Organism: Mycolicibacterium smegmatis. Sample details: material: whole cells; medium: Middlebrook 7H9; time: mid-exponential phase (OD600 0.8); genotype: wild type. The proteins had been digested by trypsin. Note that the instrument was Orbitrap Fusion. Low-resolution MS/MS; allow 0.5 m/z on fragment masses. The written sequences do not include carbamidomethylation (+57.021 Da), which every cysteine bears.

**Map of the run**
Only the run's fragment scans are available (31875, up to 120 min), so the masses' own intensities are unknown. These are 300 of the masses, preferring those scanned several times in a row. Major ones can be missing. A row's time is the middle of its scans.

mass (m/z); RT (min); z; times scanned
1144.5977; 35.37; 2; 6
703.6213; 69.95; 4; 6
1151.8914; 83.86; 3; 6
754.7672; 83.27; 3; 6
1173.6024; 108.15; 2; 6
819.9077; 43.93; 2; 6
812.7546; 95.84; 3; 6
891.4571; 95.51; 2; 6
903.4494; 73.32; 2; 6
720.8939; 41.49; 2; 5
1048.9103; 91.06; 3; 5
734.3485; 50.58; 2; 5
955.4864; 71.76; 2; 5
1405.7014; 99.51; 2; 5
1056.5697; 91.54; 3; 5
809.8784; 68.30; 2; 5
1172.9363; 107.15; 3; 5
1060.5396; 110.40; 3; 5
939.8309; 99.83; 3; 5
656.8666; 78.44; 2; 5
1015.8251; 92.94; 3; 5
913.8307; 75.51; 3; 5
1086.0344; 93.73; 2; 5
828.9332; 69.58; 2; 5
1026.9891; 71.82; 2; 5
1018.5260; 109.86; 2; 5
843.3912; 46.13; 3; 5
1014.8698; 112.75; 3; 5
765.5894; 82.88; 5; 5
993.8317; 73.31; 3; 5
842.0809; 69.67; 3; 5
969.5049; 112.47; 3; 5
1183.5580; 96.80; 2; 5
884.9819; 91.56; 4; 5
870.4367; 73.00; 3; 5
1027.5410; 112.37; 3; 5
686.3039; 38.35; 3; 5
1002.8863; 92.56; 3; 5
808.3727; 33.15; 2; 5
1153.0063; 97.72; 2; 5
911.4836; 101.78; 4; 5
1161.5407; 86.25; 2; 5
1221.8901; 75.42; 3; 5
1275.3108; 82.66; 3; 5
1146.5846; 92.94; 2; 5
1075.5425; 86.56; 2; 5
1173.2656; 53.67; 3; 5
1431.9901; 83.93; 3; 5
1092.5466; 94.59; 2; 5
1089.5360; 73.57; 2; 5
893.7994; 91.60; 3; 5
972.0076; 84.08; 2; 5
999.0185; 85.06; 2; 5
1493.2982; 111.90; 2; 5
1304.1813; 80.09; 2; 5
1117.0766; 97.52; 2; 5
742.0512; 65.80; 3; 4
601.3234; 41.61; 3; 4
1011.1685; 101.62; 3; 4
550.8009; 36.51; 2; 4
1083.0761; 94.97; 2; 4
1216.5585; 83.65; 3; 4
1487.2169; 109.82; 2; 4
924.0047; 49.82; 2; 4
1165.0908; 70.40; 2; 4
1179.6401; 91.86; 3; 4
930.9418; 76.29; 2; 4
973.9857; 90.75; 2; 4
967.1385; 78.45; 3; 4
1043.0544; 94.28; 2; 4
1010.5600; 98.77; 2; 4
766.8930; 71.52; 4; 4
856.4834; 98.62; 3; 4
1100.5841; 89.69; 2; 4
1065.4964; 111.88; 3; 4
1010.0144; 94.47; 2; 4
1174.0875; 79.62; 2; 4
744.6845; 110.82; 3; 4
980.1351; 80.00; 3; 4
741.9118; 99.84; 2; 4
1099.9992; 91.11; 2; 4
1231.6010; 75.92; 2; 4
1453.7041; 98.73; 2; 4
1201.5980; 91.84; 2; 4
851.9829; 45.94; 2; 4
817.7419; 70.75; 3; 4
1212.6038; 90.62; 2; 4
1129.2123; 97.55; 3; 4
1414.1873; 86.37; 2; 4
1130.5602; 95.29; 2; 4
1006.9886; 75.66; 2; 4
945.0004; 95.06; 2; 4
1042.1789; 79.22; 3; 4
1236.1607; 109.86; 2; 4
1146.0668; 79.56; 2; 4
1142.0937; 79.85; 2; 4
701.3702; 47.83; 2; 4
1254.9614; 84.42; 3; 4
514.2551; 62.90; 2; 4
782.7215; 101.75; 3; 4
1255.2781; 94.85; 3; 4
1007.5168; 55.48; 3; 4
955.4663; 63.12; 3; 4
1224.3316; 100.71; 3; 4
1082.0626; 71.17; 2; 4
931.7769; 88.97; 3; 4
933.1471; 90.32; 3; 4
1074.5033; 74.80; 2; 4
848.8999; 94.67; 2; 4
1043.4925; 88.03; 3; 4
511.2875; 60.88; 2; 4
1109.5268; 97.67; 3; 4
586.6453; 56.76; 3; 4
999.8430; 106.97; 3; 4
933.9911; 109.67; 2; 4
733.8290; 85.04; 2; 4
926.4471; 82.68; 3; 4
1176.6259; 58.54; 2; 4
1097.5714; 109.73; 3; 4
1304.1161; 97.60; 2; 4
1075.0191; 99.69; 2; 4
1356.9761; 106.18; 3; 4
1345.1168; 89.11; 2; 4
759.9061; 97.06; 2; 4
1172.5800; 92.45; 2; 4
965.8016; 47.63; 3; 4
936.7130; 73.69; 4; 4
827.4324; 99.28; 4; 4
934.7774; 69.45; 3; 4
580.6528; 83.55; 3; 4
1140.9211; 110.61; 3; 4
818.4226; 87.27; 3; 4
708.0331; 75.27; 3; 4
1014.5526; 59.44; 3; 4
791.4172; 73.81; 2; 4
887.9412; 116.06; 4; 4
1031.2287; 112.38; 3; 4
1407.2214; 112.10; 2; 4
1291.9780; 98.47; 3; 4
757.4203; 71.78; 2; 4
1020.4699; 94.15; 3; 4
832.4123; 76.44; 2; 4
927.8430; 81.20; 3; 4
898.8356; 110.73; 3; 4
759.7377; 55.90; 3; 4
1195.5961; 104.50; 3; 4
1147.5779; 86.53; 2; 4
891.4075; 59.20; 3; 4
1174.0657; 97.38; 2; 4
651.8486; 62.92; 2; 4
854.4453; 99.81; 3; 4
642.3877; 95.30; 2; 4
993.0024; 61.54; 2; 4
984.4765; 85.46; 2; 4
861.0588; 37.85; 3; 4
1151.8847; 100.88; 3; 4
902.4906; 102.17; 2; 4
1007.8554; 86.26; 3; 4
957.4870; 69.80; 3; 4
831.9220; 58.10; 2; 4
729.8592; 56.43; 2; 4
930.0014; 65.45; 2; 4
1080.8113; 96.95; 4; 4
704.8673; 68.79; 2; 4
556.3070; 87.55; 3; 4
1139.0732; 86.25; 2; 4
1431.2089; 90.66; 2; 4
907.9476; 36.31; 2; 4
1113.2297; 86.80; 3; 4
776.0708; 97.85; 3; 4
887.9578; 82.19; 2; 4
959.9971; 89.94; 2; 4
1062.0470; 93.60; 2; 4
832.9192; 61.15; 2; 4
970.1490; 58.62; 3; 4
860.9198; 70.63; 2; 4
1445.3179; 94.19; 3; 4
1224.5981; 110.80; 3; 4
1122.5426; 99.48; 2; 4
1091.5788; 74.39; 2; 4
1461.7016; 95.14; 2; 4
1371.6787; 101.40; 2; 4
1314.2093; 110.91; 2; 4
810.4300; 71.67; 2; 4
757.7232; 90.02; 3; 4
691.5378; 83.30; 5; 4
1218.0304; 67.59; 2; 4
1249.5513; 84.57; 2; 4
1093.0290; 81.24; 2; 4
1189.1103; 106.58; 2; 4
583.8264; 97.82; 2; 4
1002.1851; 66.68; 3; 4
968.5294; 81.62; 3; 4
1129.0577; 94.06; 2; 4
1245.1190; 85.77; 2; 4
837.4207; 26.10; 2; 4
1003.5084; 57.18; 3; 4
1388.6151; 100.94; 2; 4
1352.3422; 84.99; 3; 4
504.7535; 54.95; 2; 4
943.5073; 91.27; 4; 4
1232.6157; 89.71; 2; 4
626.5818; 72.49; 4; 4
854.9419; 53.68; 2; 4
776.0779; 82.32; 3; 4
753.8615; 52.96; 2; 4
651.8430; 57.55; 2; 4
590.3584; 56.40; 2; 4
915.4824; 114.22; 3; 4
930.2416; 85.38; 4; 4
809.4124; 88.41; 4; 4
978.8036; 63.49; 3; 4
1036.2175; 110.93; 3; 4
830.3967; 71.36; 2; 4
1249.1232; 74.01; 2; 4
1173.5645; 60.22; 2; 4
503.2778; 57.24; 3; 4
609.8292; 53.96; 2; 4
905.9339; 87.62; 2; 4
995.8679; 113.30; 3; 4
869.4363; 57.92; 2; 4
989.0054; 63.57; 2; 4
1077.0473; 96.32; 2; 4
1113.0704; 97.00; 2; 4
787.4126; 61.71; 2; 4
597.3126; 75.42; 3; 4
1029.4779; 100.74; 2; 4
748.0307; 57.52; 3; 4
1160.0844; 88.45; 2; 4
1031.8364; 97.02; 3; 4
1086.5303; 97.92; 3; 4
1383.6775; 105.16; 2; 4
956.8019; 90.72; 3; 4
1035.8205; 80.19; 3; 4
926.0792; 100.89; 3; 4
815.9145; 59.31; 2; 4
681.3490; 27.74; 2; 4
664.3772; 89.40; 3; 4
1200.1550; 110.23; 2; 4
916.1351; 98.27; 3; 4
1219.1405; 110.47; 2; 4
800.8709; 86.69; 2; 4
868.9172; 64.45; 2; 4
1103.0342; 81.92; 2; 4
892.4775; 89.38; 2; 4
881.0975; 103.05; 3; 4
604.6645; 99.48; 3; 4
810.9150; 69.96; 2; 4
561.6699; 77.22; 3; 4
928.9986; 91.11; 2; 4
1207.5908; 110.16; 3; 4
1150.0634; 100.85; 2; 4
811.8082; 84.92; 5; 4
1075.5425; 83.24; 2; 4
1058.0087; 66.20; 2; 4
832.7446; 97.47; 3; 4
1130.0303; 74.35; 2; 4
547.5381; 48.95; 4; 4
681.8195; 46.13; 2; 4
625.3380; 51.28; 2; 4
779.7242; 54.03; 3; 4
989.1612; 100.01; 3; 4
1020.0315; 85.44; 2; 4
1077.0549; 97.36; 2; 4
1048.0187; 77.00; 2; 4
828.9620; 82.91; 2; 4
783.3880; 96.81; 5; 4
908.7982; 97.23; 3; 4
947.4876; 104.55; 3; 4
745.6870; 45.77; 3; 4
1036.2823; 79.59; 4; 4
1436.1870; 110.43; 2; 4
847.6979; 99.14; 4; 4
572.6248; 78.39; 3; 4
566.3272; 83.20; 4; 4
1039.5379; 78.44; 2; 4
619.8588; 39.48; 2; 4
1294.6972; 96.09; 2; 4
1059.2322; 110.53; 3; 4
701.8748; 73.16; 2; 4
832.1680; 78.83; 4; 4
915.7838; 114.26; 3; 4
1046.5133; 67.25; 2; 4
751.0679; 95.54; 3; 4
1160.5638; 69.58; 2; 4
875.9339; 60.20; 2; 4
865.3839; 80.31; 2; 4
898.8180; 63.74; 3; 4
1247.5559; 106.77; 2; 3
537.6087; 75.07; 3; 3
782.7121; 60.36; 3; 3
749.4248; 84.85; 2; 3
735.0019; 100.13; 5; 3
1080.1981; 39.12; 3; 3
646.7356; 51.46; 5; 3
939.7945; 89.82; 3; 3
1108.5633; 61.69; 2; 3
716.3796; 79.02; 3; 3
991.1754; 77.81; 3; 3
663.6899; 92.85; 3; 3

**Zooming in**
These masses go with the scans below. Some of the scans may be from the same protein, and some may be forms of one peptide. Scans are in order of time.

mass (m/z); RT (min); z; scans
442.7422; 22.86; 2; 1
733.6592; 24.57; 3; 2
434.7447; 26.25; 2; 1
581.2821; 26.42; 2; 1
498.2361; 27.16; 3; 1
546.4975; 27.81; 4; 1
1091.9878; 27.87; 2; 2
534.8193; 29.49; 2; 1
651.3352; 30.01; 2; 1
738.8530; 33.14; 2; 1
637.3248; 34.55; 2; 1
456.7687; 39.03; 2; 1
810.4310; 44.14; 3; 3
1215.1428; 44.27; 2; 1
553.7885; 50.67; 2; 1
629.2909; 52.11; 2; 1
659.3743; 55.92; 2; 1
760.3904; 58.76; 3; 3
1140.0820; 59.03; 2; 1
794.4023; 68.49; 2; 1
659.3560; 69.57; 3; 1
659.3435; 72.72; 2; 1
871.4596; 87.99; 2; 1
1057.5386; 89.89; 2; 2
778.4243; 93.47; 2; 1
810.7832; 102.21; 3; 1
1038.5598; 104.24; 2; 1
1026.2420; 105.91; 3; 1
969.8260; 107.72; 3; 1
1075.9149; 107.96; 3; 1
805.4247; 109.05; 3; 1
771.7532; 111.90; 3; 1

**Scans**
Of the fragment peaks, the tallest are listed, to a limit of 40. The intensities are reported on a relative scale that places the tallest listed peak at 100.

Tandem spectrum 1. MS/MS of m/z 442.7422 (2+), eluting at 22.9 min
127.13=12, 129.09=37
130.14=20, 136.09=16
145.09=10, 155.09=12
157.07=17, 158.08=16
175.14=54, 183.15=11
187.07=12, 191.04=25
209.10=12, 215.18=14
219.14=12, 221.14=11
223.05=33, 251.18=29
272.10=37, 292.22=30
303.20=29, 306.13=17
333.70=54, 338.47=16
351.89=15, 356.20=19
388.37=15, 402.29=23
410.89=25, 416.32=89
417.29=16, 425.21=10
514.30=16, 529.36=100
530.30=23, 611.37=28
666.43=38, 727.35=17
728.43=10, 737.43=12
Peptide: M(+15.99)AHLLAGR [high]
Fragment annotation: y1-H2O 157.07; y1 175.14; a2 191.04; y2-NH3 215.18; b2 219.14; y3 303.20; y6++ 333.70; b3 356.20; y4 416.32; y4 M+1 417.29; y5 529.36; y5 M+1 530.30; y6 666.43; y7 737.43

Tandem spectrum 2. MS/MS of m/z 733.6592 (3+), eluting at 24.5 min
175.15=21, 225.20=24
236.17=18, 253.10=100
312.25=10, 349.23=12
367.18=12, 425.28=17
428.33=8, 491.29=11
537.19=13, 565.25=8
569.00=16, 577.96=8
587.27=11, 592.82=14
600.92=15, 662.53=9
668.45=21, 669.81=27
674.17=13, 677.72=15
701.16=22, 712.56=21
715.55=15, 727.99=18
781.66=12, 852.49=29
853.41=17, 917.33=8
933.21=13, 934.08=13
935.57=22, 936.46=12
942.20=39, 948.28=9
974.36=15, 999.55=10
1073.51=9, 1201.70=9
Peptide: DHNDTVDHEHM(+15.99)ALNEIHR [high]
Fragment annotation: y1 175.15; a2 225.20; b2 253.10; y2 312.25; b3-H2O or b9-H2O+++ 349.23; b3 367.18; y3 425.28; b5-H2O 565.25; y9++ 569.00; b10++ 600.92; y5 668.45; b11++ 674.17; precursor-H2O+++ 727.99; y7 852.49; y7 M+1 853.41; b8-NH3 or y15++ 917.33; b16-H2O++ 935.57; y16++ 974.36; y8 999.55

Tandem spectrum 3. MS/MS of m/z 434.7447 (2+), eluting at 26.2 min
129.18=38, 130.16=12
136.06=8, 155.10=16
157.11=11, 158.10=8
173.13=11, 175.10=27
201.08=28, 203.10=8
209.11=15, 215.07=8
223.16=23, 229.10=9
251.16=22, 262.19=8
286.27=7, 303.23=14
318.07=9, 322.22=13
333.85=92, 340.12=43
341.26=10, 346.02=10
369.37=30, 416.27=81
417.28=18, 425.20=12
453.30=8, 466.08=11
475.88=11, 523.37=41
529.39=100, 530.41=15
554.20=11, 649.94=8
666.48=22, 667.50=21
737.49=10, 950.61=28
Against scan 1, the neutral mass is about 16.00 Da lighter. Recurring here: that scan's y3, y4, y5, y6, y6++ and y7. Moved by the same mass: that scan's b2 to 203.10, b3 to 340.12.
Peptide: MAHLLAGR [high]
Fragment annotation: y1-H2O 157.11; y1 or a2 175.10; b2 203.10; y4++ 209.11; y2-NH3 215.07; y3-NH3 286.27; y3 303.23; b3-H2O 322.22; y6++ 333.85; b3 340.12; y7++ 369.37; y4 416.27; y4 M+1 417.28; b4 453.30; y5 529.39; y5 M+1 530.41; y6 666.48; y7 737.49

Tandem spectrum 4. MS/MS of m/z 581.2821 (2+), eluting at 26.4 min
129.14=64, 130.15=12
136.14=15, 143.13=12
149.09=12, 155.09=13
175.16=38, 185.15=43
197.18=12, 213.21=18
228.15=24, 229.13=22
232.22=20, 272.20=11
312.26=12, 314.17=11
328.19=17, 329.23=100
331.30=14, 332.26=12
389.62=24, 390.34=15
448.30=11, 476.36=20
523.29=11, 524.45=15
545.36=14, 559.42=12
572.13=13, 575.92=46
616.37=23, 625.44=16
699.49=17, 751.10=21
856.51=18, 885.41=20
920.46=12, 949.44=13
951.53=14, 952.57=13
Peptide: VLDAM(+15.99)ATDPGR [high]
Fragment annotation: y1 175.16; a2 185.15; b2 213.21; y2 232.22; y3-NH3 312.26; b3 328.19; y3 329.23; y5 545.36; y6 616.37; y9 949.44

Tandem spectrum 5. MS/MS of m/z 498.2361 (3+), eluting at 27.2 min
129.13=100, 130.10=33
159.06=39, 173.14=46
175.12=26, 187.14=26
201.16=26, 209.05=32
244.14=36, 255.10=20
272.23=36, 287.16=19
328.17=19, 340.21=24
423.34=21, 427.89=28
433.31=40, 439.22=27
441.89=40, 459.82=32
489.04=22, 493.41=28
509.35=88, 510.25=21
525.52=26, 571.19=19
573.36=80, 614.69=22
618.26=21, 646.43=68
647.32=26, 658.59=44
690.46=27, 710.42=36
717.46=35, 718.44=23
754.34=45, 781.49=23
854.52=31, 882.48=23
Peptide: LSGWMHAHPGM(+15.99)PR [high]
Fragment annotation: imm. W 159.06; a2 173.14; y1 175.12; b2 201.16; y2 272.23; y5++ 287.16; b9+++ 340.21; y8++ 459.82; b9++ 509.35; y9++ 525.52; y5 573.36; y10++ 618.26; y12++ 690.46; y6 710.42; y7 781.49

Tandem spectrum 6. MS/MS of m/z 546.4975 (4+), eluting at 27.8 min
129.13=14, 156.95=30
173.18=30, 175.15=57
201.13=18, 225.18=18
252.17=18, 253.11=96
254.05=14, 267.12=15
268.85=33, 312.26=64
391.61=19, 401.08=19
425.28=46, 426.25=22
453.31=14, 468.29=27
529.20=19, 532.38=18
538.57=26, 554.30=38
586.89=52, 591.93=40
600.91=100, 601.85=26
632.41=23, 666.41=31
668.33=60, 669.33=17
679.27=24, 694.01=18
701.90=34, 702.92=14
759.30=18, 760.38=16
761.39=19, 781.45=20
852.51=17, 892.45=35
Compared with scan 2, the neutral mass is about 15.99 Da lighter. Recurring here: scan 2's b2, b10++, y1, y2, y3, y5 and y7. Moved by the same mass, divided by the ion's charge: that scan's b11++ to 666.41.
Peptide: DHNDTVDHEHMALNEIHR [high]
Fragment annotation: y1 175.15; a2 225.18; b2 253.11; y2 312.26; b10+++ 401.08; y3 425.28; b9++ 532.38; y4 554.30; b15+++ 586.89; b10-H2O++ 591.93; b10++ 600.91; b11++ 666.41; y5 668.33; y5 M+1 669.33; y11++ 694.01; b12++ 701.90; y6 781.45; y7 852.51

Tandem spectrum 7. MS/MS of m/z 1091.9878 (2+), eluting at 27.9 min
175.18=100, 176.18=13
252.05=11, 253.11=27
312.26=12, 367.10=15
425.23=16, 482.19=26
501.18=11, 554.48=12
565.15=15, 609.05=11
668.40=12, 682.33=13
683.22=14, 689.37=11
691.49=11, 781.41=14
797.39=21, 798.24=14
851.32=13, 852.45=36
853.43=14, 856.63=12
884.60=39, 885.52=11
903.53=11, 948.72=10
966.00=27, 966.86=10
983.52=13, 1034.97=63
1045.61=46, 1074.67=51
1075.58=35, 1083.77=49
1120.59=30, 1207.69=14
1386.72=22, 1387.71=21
Same neutral mass as scan 6, in a different charge state and at about the same time. Shared peaks include that scan's b2, y1, y2, y3, y4, y5, y6 and y7.
Peptide: DHNDTVDHEHMALNEIHR [high]
Fragment annotation: y1 175.18; b2 253.11; y2 312.26; b3 367.10; y3 425.23; b4 482.19; y4 554.48; b5-H2O 565.15; y5 668.40; b6 682.33; y6 781.41; b7 797.39; b7 M+1 798.24; y7 852.45; y7 M+1 853.43; y16++ 966.00; y8 983.52; y17++ 1034.97; y9 1120.59; y11 1386.72; y11 M+1 1387.71

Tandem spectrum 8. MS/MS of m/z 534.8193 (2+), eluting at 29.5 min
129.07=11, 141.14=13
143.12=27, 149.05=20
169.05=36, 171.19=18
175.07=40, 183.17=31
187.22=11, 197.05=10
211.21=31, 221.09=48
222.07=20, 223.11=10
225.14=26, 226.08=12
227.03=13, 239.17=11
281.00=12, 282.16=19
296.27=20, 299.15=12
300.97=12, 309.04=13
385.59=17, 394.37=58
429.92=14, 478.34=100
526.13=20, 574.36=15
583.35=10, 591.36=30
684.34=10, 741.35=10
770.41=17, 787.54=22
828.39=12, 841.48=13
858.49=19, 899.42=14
Peptide: LPAPVPYRR [high]
Fragment annotation: y1 175.07; a2 183.17; b2 211.21; b3 282.16; y4++ 296.27; y6++ 394.37; y7++ 429.92; b5 478.34; precursor-H2O++ 526.13; y4-NH3 574.36; y4 591.36; y6-NH3 770.41; y6 787.54; y7-NH3 841.48; y7 858.49

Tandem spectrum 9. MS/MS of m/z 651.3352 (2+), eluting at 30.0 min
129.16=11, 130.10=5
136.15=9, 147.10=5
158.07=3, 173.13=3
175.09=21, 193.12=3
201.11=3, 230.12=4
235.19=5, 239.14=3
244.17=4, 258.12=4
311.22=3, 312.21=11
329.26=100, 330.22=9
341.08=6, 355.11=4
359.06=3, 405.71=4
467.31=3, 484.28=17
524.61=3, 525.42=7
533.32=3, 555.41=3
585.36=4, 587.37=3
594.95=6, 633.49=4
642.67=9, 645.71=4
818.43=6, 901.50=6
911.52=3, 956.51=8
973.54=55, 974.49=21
Peptide: RVLDAMATDPGR [fairly high]
Fragment annotation: a1 129.16; y1-NH3 158.07; y1 175.09; b2-NH3 239.14; y3-H2O 311.22; y3-NH3 312.21; y3 329.26; b4-NH3 467.31; b4 484.28; b5 555.41; precursor-H2O++ 642.67; y8 818.43; b9-NH3 956.51; b9 973.54; b9 M+1 974.49

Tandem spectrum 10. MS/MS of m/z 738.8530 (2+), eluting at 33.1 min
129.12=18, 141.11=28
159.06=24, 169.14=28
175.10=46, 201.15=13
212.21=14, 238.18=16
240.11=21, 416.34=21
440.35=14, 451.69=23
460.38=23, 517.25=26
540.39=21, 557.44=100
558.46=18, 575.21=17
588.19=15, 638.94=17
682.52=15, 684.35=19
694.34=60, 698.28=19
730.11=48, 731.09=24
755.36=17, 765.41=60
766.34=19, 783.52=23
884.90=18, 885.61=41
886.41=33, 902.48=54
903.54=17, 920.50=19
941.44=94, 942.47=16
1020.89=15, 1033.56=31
Compared with scan 5, the neutral mass is about 16.00 Da lighter. Recurring here: that scan's b2 and y1. Moved by the same mass, divided by the ion's charge: that scan's y5 to 557.44, y6 to 694.34, y7 to 765.41, y9++ to 517.25, y12++ to 682.52.
Peptide: LSGWMHAHPGMPR [high]
Fragment annotation: imm. W 159.06; y1 175.10; b2 201.15; b3-H2O 240.11; a4 416.34; y4 460.38; y9++ 517.25; y5-NH3 540.39; y5 557.44; y5 M+1 558.46; b5 575.21; y11++ 638.94; y12++ 682.52; a6 684.35; y6 694.34; precursor-H2O++ 730.11; y7 765.41; y7 M+1 766.34; b7 783.52; y8 902.48; y8 M+1 903.54; b8 920.50; y9 1033.56

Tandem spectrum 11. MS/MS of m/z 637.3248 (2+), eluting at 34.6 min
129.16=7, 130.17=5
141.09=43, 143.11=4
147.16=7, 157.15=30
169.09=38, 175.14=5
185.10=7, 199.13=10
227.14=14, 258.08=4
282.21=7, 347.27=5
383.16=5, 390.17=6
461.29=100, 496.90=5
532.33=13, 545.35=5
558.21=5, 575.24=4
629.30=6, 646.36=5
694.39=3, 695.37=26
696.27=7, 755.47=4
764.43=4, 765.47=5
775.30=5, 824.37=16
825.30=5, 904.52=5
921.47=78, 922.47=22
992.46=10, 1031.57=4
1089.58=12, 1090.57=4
Peptide: ALPAPEYANAEK [high]
Fragment annotation: y1-H2O 129.16; y1 147.16; a2 157.15; b2 185.10; y2-H2O 258.08; b3 282.21; y3 347.27; y4 461.29; y9++ 496.90; y5 532.33; y10++ 545.35; y6 695.37; y6 M+1 696.27; y7 824.37; y7 M+1 825.30; y8-NH3 904.52; y8 921.47; y8 M+1 922.47; y9 992.46; y10 1089.58; y10 M+1 1090.57

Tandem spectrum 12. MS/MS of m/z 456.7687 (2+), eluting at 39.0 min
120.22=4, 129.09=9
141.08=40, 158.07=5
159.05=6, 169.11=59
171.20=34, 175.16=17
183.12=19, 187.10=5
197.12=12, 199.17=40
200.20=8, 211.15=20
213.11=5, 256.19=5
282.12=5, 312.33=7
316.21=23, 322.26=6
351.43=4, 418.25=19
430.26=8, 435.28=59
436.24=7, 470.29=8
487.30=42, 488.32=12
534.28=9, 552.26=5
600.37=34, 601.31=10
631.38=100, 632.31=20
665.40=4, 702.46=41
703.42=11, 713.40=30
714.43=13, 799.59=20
Relative to scan 8, this peptide measures about 156.10 Da lighter. Shared peaks include scan 8's b2, b3 and y1. Moved by the same mass, divided by the ion's charge: that scan's y4 to 435.28 (y3 here), y6 to 631.38 (y5 here), y6++ to 316.21 (y5++ here), y7 to 702.46 (y6 here).
Peptide: LPAPVPYR [high]
Fragment annotation: y1-NH3 158.07; y1 175.16; a2 183.12; b2 211.15; b3 282.12; y5++ 316.21; y3-NH3 418.25; y3 435.28; y3 M+1 436.24; y4 534.28; y5 631.38; y5 M+1 632.31; y6 702.46; y6 M+1 703.42; y7 799.59

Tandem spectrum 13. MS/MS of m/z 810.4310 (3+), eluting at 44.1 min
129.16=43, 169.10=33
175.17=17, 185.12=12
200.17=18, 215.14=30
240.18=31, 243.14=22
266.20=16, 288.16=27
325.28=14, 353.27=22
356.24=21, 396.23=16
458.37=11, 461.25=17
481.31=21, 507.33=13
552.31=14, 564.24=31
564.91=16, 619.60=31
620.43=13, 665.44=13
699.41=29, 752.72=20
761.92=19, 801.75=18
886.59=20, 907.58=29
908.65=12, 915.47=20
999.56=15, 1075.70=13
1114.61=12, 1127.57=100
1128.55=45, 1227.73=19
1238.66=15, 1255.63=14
Peptide: EILAKPAALPAVQPDTDTHASAGR [fairly high]
Fragment annotation: y1 175.17; a2 215.14; b2 243.14; b3 356.24; y9++ 458.37; y5 461.25; y11++ 564.24; y7 699.41; y15++ 761.92; b9 907.58; b9 M+1 908.65; y9 915.47; b11 1075.70; y11 1127.57; y11 M+1 1128.55; y12 1255.63

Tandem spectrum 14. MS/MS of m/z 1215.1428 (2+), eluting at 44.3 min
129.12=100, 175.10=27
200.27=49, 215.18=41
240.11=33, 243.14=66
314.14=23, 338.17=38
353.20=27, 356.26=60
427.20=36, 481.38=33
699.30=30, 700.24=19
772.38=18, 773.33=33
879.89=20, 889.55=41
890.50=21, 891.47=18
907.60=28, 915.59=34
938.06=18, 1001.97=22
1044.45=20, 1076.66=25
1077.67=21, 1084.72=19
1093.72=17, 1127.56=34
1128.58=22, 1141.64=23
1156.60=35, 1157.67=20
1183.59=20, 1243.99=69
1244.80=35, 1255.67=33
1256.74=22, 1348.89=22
The same neutral mass as scan 13, at another charge and at about the same time. Recurring here: that scan's b2, b3, b9, y1, y7, y9, y11 and y12.
Peptide: EILAKPAALPAVQPDTDTHASAGR [high]
Fragment annotation: y1 175.10; a2 215.18; b2 243.14; b3-H2O 338.17; b3 356.26; b4 427.20; y7 699.30; y18++ or b9-H2O 889.55; b9 907.60; y9 915.59; y19++ 938.06; y20++ 1001.97; y11 1127.56; y11 M+1 1128.58; y23-H2O++ 1141.64; y12 1255.67; y12 M+1 1256.74

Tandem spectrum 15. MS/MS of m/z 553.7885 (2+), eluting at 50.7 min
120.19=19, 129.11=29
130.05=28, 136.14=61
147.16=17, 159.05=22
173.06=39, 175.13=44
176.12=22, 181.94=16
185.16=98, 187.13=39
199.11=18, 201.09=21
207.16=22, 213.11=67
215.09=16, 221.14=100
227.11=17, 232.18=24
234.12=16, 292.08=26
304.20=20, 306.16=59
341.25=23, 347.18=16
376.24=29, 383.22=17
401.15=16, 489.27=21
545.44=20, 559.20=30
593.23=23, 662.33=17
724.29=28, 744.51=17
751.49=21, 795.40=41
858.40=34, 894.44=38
Peptide: VLVAMTADMR [high]
Fragment annotation: y1 175.13; a2 185.16; b2 213.11; y2 306.16; b4 383.22; y5 593.23; y6 724.29; y7 795.40; y8 894.44

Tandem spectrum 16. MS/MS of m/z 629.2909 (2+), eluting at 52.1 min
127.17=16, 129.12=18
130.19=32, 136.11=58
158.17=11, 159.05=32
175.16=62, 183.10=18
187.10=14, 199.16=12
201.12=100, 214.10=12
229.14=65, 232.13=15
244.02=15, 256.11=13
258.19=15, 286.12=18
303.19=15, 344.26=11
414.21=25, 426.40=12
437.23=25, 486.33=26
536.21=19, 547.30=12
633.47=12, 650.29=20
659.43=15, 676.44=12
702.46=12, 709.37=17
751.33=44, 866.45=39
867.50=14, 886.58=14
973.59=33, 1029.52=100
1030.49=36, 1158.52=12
Peptide: VEYDTNVFDR [high]
Fragment annotation: imm. Y 136.11; y1-NH3 158.17; y1 175.16; a2 201.12; b2 229.14; y3 437.23; y4 536.21; y5 650.29; y6 751.33; y7 866.45; y7 M+1 867.50; y8 1029.52; y8 M+1 1030.49; y9 1158.52

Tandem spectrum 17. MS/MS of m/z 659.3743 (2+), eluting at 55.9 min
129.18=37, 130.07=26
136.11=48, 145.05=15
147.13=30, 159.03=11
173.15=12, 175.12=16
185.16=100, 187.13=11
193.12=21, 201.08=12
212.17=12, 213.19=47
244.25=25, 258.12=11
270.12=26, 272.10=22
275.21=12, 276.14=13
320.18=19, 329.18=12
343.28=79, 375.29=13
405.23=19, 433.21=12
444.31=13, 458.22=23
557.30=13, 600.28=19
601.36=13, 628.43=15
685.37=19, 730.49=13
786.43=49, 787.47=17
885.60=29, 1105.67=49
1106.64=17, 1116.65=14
Peptide: LVGYVTGAVDPVK [high]
Fragment annotation: y1-H2O 129.18; imm. Y 136.11; y1 147.13; a2 185.16; b2 213.19; b3 270.12; y3 343.28; a4 405.23; b4 433.21; y4 458.22; y5 557.30; y6 628.43; y7 685.37; y8 786.43; y8 M+1 787.47; y9 885.60; y11 1105.67; y11 M+1 1106.64

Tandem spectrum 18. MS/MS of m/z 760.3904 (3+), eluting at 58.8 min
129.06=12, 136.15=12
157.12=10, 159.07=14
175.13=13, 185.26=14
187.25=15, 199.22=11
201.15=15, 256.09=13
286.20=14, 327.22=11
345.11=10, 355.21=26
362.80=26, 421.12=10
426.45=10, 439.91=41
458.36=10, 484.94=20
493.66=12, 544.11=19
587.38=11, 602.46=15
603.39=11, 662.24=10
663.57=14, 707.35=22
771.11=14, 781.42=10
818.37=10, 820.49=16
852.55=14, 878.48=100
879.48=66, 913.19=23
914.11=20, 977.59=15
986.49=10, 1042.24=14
Peptide: EYNHYPLSVQAVPGHELGLR [high]
Fragment annotation: imm. Y 136.15; y1-H2O 157.12; y1 175.13; y3-H2O 327.22; y3 or b5-H2O++ 345.11; y6++ 362.80; y8++ 439.91; y4 458.36; b4 544.11; y5 587.38; b5 or y6-NH3 707.35; y7 781.42; y8 878.48; y8 M+1 879.48; y9 977.59; b8-H2O 986.49

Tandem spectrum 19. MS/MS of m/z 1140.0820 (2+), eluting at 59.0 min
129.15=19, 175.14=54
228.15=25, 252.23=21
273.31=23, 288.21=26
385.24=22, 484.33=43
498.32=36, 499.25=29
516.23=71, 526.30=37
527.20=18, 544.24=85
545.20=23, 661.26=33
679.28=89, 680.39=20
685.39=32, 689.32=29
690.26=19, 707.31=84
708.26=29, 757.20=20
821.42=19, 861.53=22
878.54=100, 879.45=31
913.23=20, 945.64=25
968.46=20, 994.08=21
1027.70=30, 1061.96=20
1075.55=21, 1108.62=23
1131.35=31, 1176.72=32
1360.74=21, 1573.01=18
Same neutral mass as scan 18, at another charge and at about the same time. Recurring here: scan 18's b4, y1 and y8.
Peptide: EYNHYPLSVQAVPGHELGLR [fairly high]
Fragment annotation: y1 175.14; y2 288.21; a4 516.23; b4-H2O 526.30; b4 544.24; b4 M+1 545.20; a5 679.28; b5-H2O 689.32; b5 707.31; b5 M+1 708.26; y8-NH3 861.53; y8 878.54; y8 M+1 879.45; b17++ 968.46; y18++ 994.08; a9 or y19++ 1075.55; precursor-H2O++ 1131.35; y11 1176.72; y15 1573.01

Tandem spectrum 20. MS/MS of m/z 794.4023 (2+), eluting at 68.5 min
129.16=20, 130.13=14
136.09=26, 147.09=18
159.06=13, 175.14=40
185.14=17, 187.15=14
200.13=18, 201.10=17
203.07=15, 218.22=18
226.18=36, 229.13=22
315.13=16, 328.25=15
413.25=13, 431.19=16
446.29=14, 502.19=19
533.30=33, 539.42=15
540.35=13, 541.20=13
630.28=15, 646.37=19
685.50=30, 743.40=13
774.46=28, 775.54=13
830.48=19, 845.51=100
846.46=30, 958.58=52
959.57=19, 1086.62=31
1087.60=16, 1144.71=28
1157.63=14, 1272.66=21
Peptide: SDIDAQIAQISAAER [high]
Fragment annotation: y1 or a2 175.14; b2-H2O 185.14; b2 203.07; b4-H2O 413.25; b4 431.19; y4 446.29; b5 502.19; y5 533.30; b6 630.28; y6 646.37; b7 743.40; y7 774.46; y7 M+1 775.54; y8 845.51; y8 M+1 846.46; y9 958.58; y9 M+1 959.57; y10 1086.62; y10 M+1 1087.60; y11 1157.63; y12 1272.66

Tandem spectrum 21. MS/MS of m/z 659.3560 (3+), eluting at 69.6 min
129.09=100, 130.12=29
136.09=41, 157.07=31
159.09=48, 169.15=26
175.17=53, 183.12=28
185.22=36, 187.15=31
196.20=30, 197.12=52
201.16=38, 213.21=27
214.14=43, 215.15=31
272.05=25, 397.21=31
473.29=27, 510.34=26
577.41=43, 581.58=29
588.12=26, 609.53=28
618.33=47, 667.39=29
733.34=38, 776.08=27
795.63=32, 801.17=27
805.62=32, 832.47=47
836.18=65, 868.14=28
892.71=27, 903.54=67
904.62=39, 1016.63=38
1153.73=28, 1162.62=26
Peptide: QLALM(+15.99)IHHLAVDAVSWR [high]
Fragment annotation: y1-H2O or b3++ 157.07; imm. W 159.09; y1 175.17; a2 214.14; b14+++ 510.34; y10++ 577.41; y5 618.33; y6 733.34; y13++ 776.08; y7 832.47; y15++ 868.14; b16-H2O++ 892.71; y8 903.54; y8 M+1 904.62; y9 1016.63; y10 1153.73

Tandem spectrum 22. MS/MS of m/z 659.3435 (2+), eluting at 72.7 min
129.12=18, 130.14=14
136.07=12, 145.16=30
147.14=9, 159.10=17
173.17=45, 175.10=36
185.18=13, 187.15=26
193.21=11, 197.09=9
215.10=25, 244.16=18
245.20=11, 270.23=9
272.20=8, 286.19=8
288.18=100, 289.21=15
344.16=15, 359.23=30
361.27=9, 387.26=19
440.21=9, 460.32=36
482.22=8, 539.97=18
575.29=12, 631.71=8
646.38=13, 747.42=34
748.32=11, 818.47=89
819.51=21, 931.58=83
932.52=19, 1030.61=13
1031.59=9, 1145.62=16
Peptide: TADVLATADVWR [high]
Fragment annotation: a2 145.16; imm. W 159.10; b2 173.17; y1 175.10; b3-H2O 270.23; b3 288.18; y2-NH3 344.16; a4 359.23; y2 361.27; b4 387.26; y3 460.32; b5-H2O 482.22; y4 575.29; y5 646.38; y6 747.42; y6 M+1 748.32; y7 818.47; y7 M+1 819.51; y8 931.58; y8 M+1 932.52; y9 1030.61; y9 M+1 1031.59; y10 1145.62

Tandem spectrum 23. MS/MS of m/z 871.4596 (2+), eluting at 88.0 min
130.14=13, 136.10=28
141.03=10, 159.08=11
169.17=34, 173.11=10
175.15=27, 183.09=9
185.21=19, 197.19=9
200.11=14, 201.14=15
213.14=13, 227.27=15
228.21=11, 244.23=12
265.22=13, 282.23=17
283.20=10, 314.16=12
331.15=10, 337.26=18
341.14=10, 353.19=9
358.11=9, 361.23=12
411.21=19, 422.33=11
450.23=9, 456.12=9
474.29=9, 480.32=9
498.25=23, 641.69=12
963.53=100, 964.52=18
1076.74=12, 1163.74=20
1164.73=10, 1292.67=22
Peptide: PAPALESIPASFAESVR [high]
Fragment annotation: a2 141.03; b2 169.17; y1 175.15; b4 337.26; y3 361.23; a5 422.33; b5 450.23; y9 963.53; y9 M+1 964.52; y10 1076.74; y11 1163.74; y11 M+1 1164.73; y12 1292.67

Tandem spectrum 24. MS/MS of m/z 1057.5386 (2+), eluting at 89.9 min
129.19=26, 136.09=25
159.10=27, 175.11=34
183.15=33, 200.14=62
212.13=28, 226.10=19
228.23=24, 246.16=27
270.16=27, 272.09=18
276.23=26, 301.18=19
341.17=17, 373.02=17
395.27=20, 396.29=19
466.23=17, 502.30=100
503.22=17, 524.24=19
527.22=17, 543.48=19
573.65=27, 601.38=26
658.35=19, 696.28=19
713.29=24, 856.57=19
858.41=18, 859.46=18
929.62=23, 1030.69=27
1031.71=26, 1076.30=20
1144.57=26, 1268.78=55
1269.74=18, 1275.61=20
Peptide: AQLNPATGSMLTAAWVPETR [high]
Fragment annotation: imm. W 159.10; y1 175.11; b2-NH3 183.15; b2 200.14; y2 276.23; y4 502.30; y4 M+1 503.22; b5 524.24; y5 601.38; b7 696.28; y7 858.41; y8 929.62; y9 1030.69

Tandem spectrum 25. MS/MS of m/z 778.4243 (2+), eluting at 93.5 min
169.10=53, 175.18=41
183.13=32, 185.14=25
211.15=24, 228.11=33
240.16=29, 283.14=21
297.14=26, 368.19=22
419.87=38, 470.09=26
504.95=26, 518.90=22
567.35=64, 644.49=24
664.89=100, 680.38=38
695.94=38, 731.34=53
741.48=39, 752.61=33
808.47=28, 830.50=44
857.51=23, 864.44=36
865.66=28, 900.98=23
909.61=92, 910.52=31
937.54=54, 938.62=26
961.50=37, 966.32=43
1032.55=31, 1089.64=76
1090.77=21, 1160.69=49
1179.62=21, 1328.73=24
Peptide: LNPAAGAMVSALWVR [high]
Fragment annotation: y1 175.18; b2-NH3 211.15; b2 228.11; a3 297.14; a4 368.19; y5 644.49; y13++ 664.89; y6 731.34; b9-NH3 808.47; y7 830.50; y8 961.50; y9 1032.55; y10 1089.64; y10 M+1 1090.77; y11 1160.69; y13 1328.73

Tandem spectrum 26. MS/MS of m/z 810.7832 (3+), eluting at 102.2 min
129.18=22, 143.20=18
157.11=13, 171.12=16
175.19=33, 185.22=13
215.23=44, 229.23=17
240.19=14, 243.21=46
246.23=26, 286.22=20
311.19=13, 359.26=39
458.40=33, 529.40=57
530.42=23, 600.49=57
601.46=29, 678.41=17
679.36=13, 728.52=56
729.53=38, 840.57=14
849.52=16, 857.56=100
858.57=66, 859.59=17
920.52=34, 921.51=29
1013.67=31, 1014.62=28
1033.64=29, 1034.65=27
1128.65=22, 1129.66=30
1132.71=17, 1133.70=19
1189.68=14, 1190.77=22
Peptide: IELGEVHAALVGLDGVEQAAVIAR [high]
Fragment annotation: y1-H2O 157.11; y1 175.19; a2 215.23; y2-NH3 229.23; b2 243.21; y2 246.23; y3 359.26; y4 458.40; y5 529.40; y5 M+1 530.42; y6 600.49; y6 M+1 601.46; y7 728.52; y8-NH3 840.57; b8 849.52; y8 857.56; y8 M+1 858.57; b9 920.52; y10 1013.67; b10 1033.64; y11 1128.65; b11 1132.71; b12 1189.68

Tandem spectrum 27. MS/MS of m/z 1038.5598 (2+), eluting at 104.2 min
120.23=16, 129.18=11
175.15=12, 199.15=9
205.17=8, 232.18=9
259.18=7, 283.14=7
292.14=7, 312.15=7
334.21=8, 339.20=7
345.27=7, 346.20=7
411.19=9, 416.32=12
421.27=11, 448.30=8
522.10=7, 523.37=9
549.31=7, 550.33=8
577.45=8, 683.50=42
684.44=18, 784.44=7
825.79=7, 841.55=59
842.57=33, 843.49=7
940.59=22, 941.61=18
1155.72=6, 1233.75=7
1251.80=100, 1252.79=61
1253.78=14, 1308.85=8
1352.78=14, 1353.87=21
Peptide: GVFSGFETPTLVGTPGLALGR [high]
Fragment annotation: imm. F 120.23; a2 129.18; y1 175.15; y2 232.18; y3 345.27; y4 416.32; b5 448.30; b6-H2O 577.45; y7 683.50; y7 M+1 684.44; y8 784.44; y9 841.55; y9 M+1 842.57; y10 940.59; y13-H2O 1233.75; y13 1251.80; y13 M+1 1252.79; y14 1352.78

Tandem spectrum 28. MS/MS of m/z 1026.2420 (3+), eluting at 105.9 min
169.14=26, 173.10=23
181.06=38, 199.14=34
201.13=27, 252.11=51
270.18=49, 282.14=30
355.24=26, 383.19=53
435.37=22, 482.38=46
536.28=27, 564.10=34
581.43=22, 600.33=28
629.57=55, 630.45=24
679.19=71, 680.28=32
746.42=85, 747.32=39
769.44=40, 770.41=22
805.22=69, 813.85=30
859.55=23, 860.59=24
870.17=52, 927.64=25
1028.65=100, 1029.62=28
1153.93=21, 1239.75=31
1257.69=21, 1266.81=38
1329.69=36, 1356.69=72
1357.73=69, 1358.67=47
Peptide: AELADRLPPYMVPTAIVVLPALPLTSSNK [fairly high]
Fragment annotation: a2 173.10; b2 201.13; y4 435.37; y5 536.28; b10++ 564.10; b11++ 629.57; b12++ 679.19; y7 746.42; y7 M+1 747.32; b7 769.44; b7 M+1 770.41; b15++ 813.85; y8 859.55; b16++ 870.17; y12 1239.75; b11 1257.69; b12 1356.69; b12 M+1 1357.73

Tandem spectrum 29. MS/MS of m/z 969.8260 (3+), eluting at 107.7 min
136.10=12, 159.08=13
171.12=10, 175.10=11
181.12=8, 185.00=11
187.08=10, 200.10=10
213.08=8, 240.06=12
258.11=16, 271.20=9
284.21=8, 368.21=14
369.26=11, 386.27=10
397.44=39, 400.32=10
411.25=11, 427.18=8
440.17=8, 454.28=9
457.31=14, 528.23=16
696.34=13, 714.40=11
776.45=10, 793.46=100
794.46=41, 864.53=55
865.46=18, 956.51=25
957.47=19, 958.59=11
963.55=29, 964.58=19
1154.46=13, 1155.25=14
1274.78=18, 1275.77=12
Peptide: DAAQAAWGSVLEGFETPTLVAPPAQAGPR [high]
Fragment annotation: imm. W 159.08; y1 175.10; b2 187.08; b3-H2O 240.06; b3 258.11; b4-H2O 368.21; b4 386.27; y8++ 397.44; y4 400.32; b5-NH3 440.17; b5 457.31; b6 or y5 528.23; y7 or b7-H2O 696.34; b7 714.40; y8-NH3 776.45; y8 793.46; y8 M+1 794.46; y9 864.53; y9 M+1 865.46; y10 963.55; y10 M+1 964.58; b23++ 1155.25; y13 1274.78; y13 M+1 1275.77

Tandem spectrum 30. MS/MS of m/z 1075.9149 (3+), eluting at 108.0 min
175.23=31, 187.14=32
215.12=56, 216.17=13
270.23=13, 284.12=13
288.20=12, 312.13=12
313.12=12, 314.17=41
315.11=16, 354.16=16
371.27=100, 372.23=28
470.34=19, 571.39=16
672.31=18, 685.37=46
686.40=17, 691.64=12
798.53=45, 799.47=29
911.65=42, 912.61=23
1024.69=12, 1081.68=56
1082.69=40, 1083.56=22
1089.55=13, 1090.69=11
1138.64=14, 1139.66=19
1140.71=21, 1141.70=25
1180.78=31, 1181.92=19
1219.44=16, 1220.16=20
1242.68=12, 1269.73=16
Peptide: DVVFGTAVSGRPVDLAGADSMVGLLINTVPVR [fairly high]
Fragment annotation: y1 175.23; a2 187.14; b2 215.12; b3 314.17; y3-NH3 354.16; y3 371.27; y3 M+1 372.23; y4 470.34; y5 571.39; b7-H2O 672.31; y6 685.37; y6 M+1 686.40; y7 798.53; y7 M+1 799.47; y8 911.65; y8 M+1 912.61; y9 1024.69; y10 1081.68; y10 M+1 1082.69; b11 1089.55; b11 M+1 1090.69; y11 1180.78; y11 M+1 1181.92; y24++ 1219.44

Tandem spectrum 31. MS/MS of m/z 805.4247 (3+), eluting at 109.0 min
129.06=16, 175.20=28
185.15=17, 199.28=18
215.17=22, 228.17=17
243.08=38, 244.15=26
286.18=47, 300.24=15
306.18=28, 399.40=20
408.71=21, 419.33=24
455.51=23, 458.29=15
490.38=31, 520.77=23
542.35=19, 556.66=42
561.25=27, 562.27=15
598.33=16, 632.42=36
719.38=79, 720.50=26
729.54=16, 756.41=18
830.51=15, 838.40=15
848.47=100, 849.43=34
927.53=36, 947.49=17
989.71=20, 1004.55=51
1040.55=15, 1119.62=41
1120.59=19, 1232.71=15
Peptide: IELGEVQSALAALDGVESAAAIMR [high]
Fragment annotation: y1 175.20; a2 215.17; b2 243.08; y2 306.18; y3 419.33; y4 490.38; b5 542.35; y5 561.25; y6 632.42; y7 719.38; y7 M+1 720.50; y8-H2O 830.51; b8-H2O 838.40; y8 848.47; y8 M+1 849.43; b9 or b19++ 927.53; y9 947.49; b21-H2O++ 989.71; y10 1004.55; b10 1040.55; y11 1119.62; y12 1232.71

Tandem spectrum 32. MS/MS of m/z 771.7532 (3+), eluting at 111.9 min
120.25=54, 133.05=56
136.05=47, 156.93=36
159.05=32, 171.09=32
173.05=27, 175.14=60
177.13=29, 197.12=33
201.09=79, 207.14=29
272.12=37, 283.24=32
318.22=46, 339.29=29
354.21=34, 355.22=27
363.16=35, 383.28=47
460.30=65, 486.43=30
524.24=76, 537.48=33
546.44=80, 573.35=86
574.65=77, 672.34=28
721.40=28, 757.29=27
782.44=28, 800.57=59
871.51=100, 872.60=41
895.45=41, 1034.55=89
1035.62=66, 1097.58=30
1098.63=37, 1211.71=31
Peptide: APANAVEELLTGIYAQVLGVER [high]
Fragment annotation: imm. Y 136.05; y1 175.14; b4 354.21; y4 460.30; b6 524.24; b11-H2O++ 546.44; y5 573.35; y6 672.34; b15++ or y14-H2O++ 757.29; b8 or y7-H2O 782.44; y7 800.57; y8 871.51; y8 M+1 872.60; b9 895.45; y9 1034.55; y9 M+1 1035.62

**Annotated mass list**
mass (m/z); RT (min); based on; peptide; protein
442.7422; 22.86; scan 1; M(+15.99)AHLLAGR; mps1
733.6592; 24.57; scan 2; DHNDTVDHEHM(+15.99)ALNEIHR; mps1
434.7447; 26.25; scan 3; MAHLLAGR; mps1
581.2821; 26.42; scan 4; VLDAM(+15.99)ATDPGR; mps1
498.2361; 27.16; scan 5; LSGWMHAHPGM(+15.99)PR; mps1
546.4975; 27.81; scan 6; DHNDTVDHEHMALNEIHR; mps1
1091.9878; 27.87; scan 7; DHNDTVDHEHMALNEIHR; mps1
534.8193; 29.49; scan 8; LPAPVPYRR; mps1
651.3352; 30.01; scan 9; RVLDAMATDPGR; mps1
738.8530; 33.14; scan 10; LSGWMHAHPGMPR; mps1
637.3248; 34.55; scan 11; ALPAPEYANAEK; mps1
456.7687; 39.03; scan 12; LPAPVPYR; mps1
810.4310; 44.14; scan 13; EILAKPAALPAVQPDTDTHASAGR; mps1
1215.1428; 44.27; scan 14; EILAKPAALPAVQPDTDTHASAGR; mps1
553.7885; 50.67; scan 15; VLVAMTADMR; mps1
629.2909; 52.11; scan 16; VEYDTNVFDR; mps1
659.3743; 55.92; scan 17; LVGYVTGAVDPVK; mps1
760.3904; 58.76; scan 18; EYNHYPLSVQAVPGHELGLR; mps1
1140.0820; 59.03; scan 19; EYNHYPLSVQAVPGHELGLR; mps1
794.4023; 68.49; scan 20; SDIDAQIAQISAAER; mps1
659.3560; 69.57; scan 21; QLALM(+15.99)IHHLAVDAVSWR; mps1
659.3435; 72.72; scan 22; TADVLATADVWR; mps1
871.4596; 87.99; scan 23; PAPALESIPASFAESVR; mps1
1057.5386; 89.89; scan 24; AQLNPATGSMLTAAWVPETR; mps1
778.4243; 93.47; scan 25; LNPAAGAMVSALWVR; mps1
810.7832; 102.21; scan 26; IELGEVHAALVGLDGVEQAAVIAR; mps1
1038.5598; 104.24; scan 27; GVFSGFETPTLVGTPGLALGR; mps1
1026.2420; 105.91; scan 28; AELADRLPPYMVPTAIVVLPALPLTSSNK; mps1
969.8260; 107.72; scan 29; DAAQAAWGSVLEGFETPTLVAPPAQAGPR; mps1
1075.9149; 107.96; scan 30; DVVFGTAVSGRPVDLAGADSMVGLLINTVPVR; mps1
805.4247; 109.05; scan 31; IELGEVQSALAALDGVESAAAIMR; mps1
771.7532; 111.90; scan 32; APANAVEELLTGIYAQVLGVER; mps1

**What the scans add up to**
- Scans 1, 2, 3, 4, 5, 6, 7, 8, 9, 10, 11, 12, 13, 14, 15, 16, 17, 18, 19, 20, 21, 22, 23, 24, 25, 26, 27, 28, 29, 30, 31 and 32: 26 peptides of Non-ribosomal peptide synthetase (mps1, Q3L892). These scans cover residues 854-877, 901-929, 934-945, 1130-1144, 1217-1240, 1691-1719, 1765-1796, 1815-1832, 1912-1923, 1951-1967, 1994-2001, 2230-2242, 2366-2389, 2398-2410, 2460-2481, 2639-2675, 2716-2727, 3107-3121, 3177-3185, 3204-3224, 3377-3406 and 3419-3428 of its 3431 residues.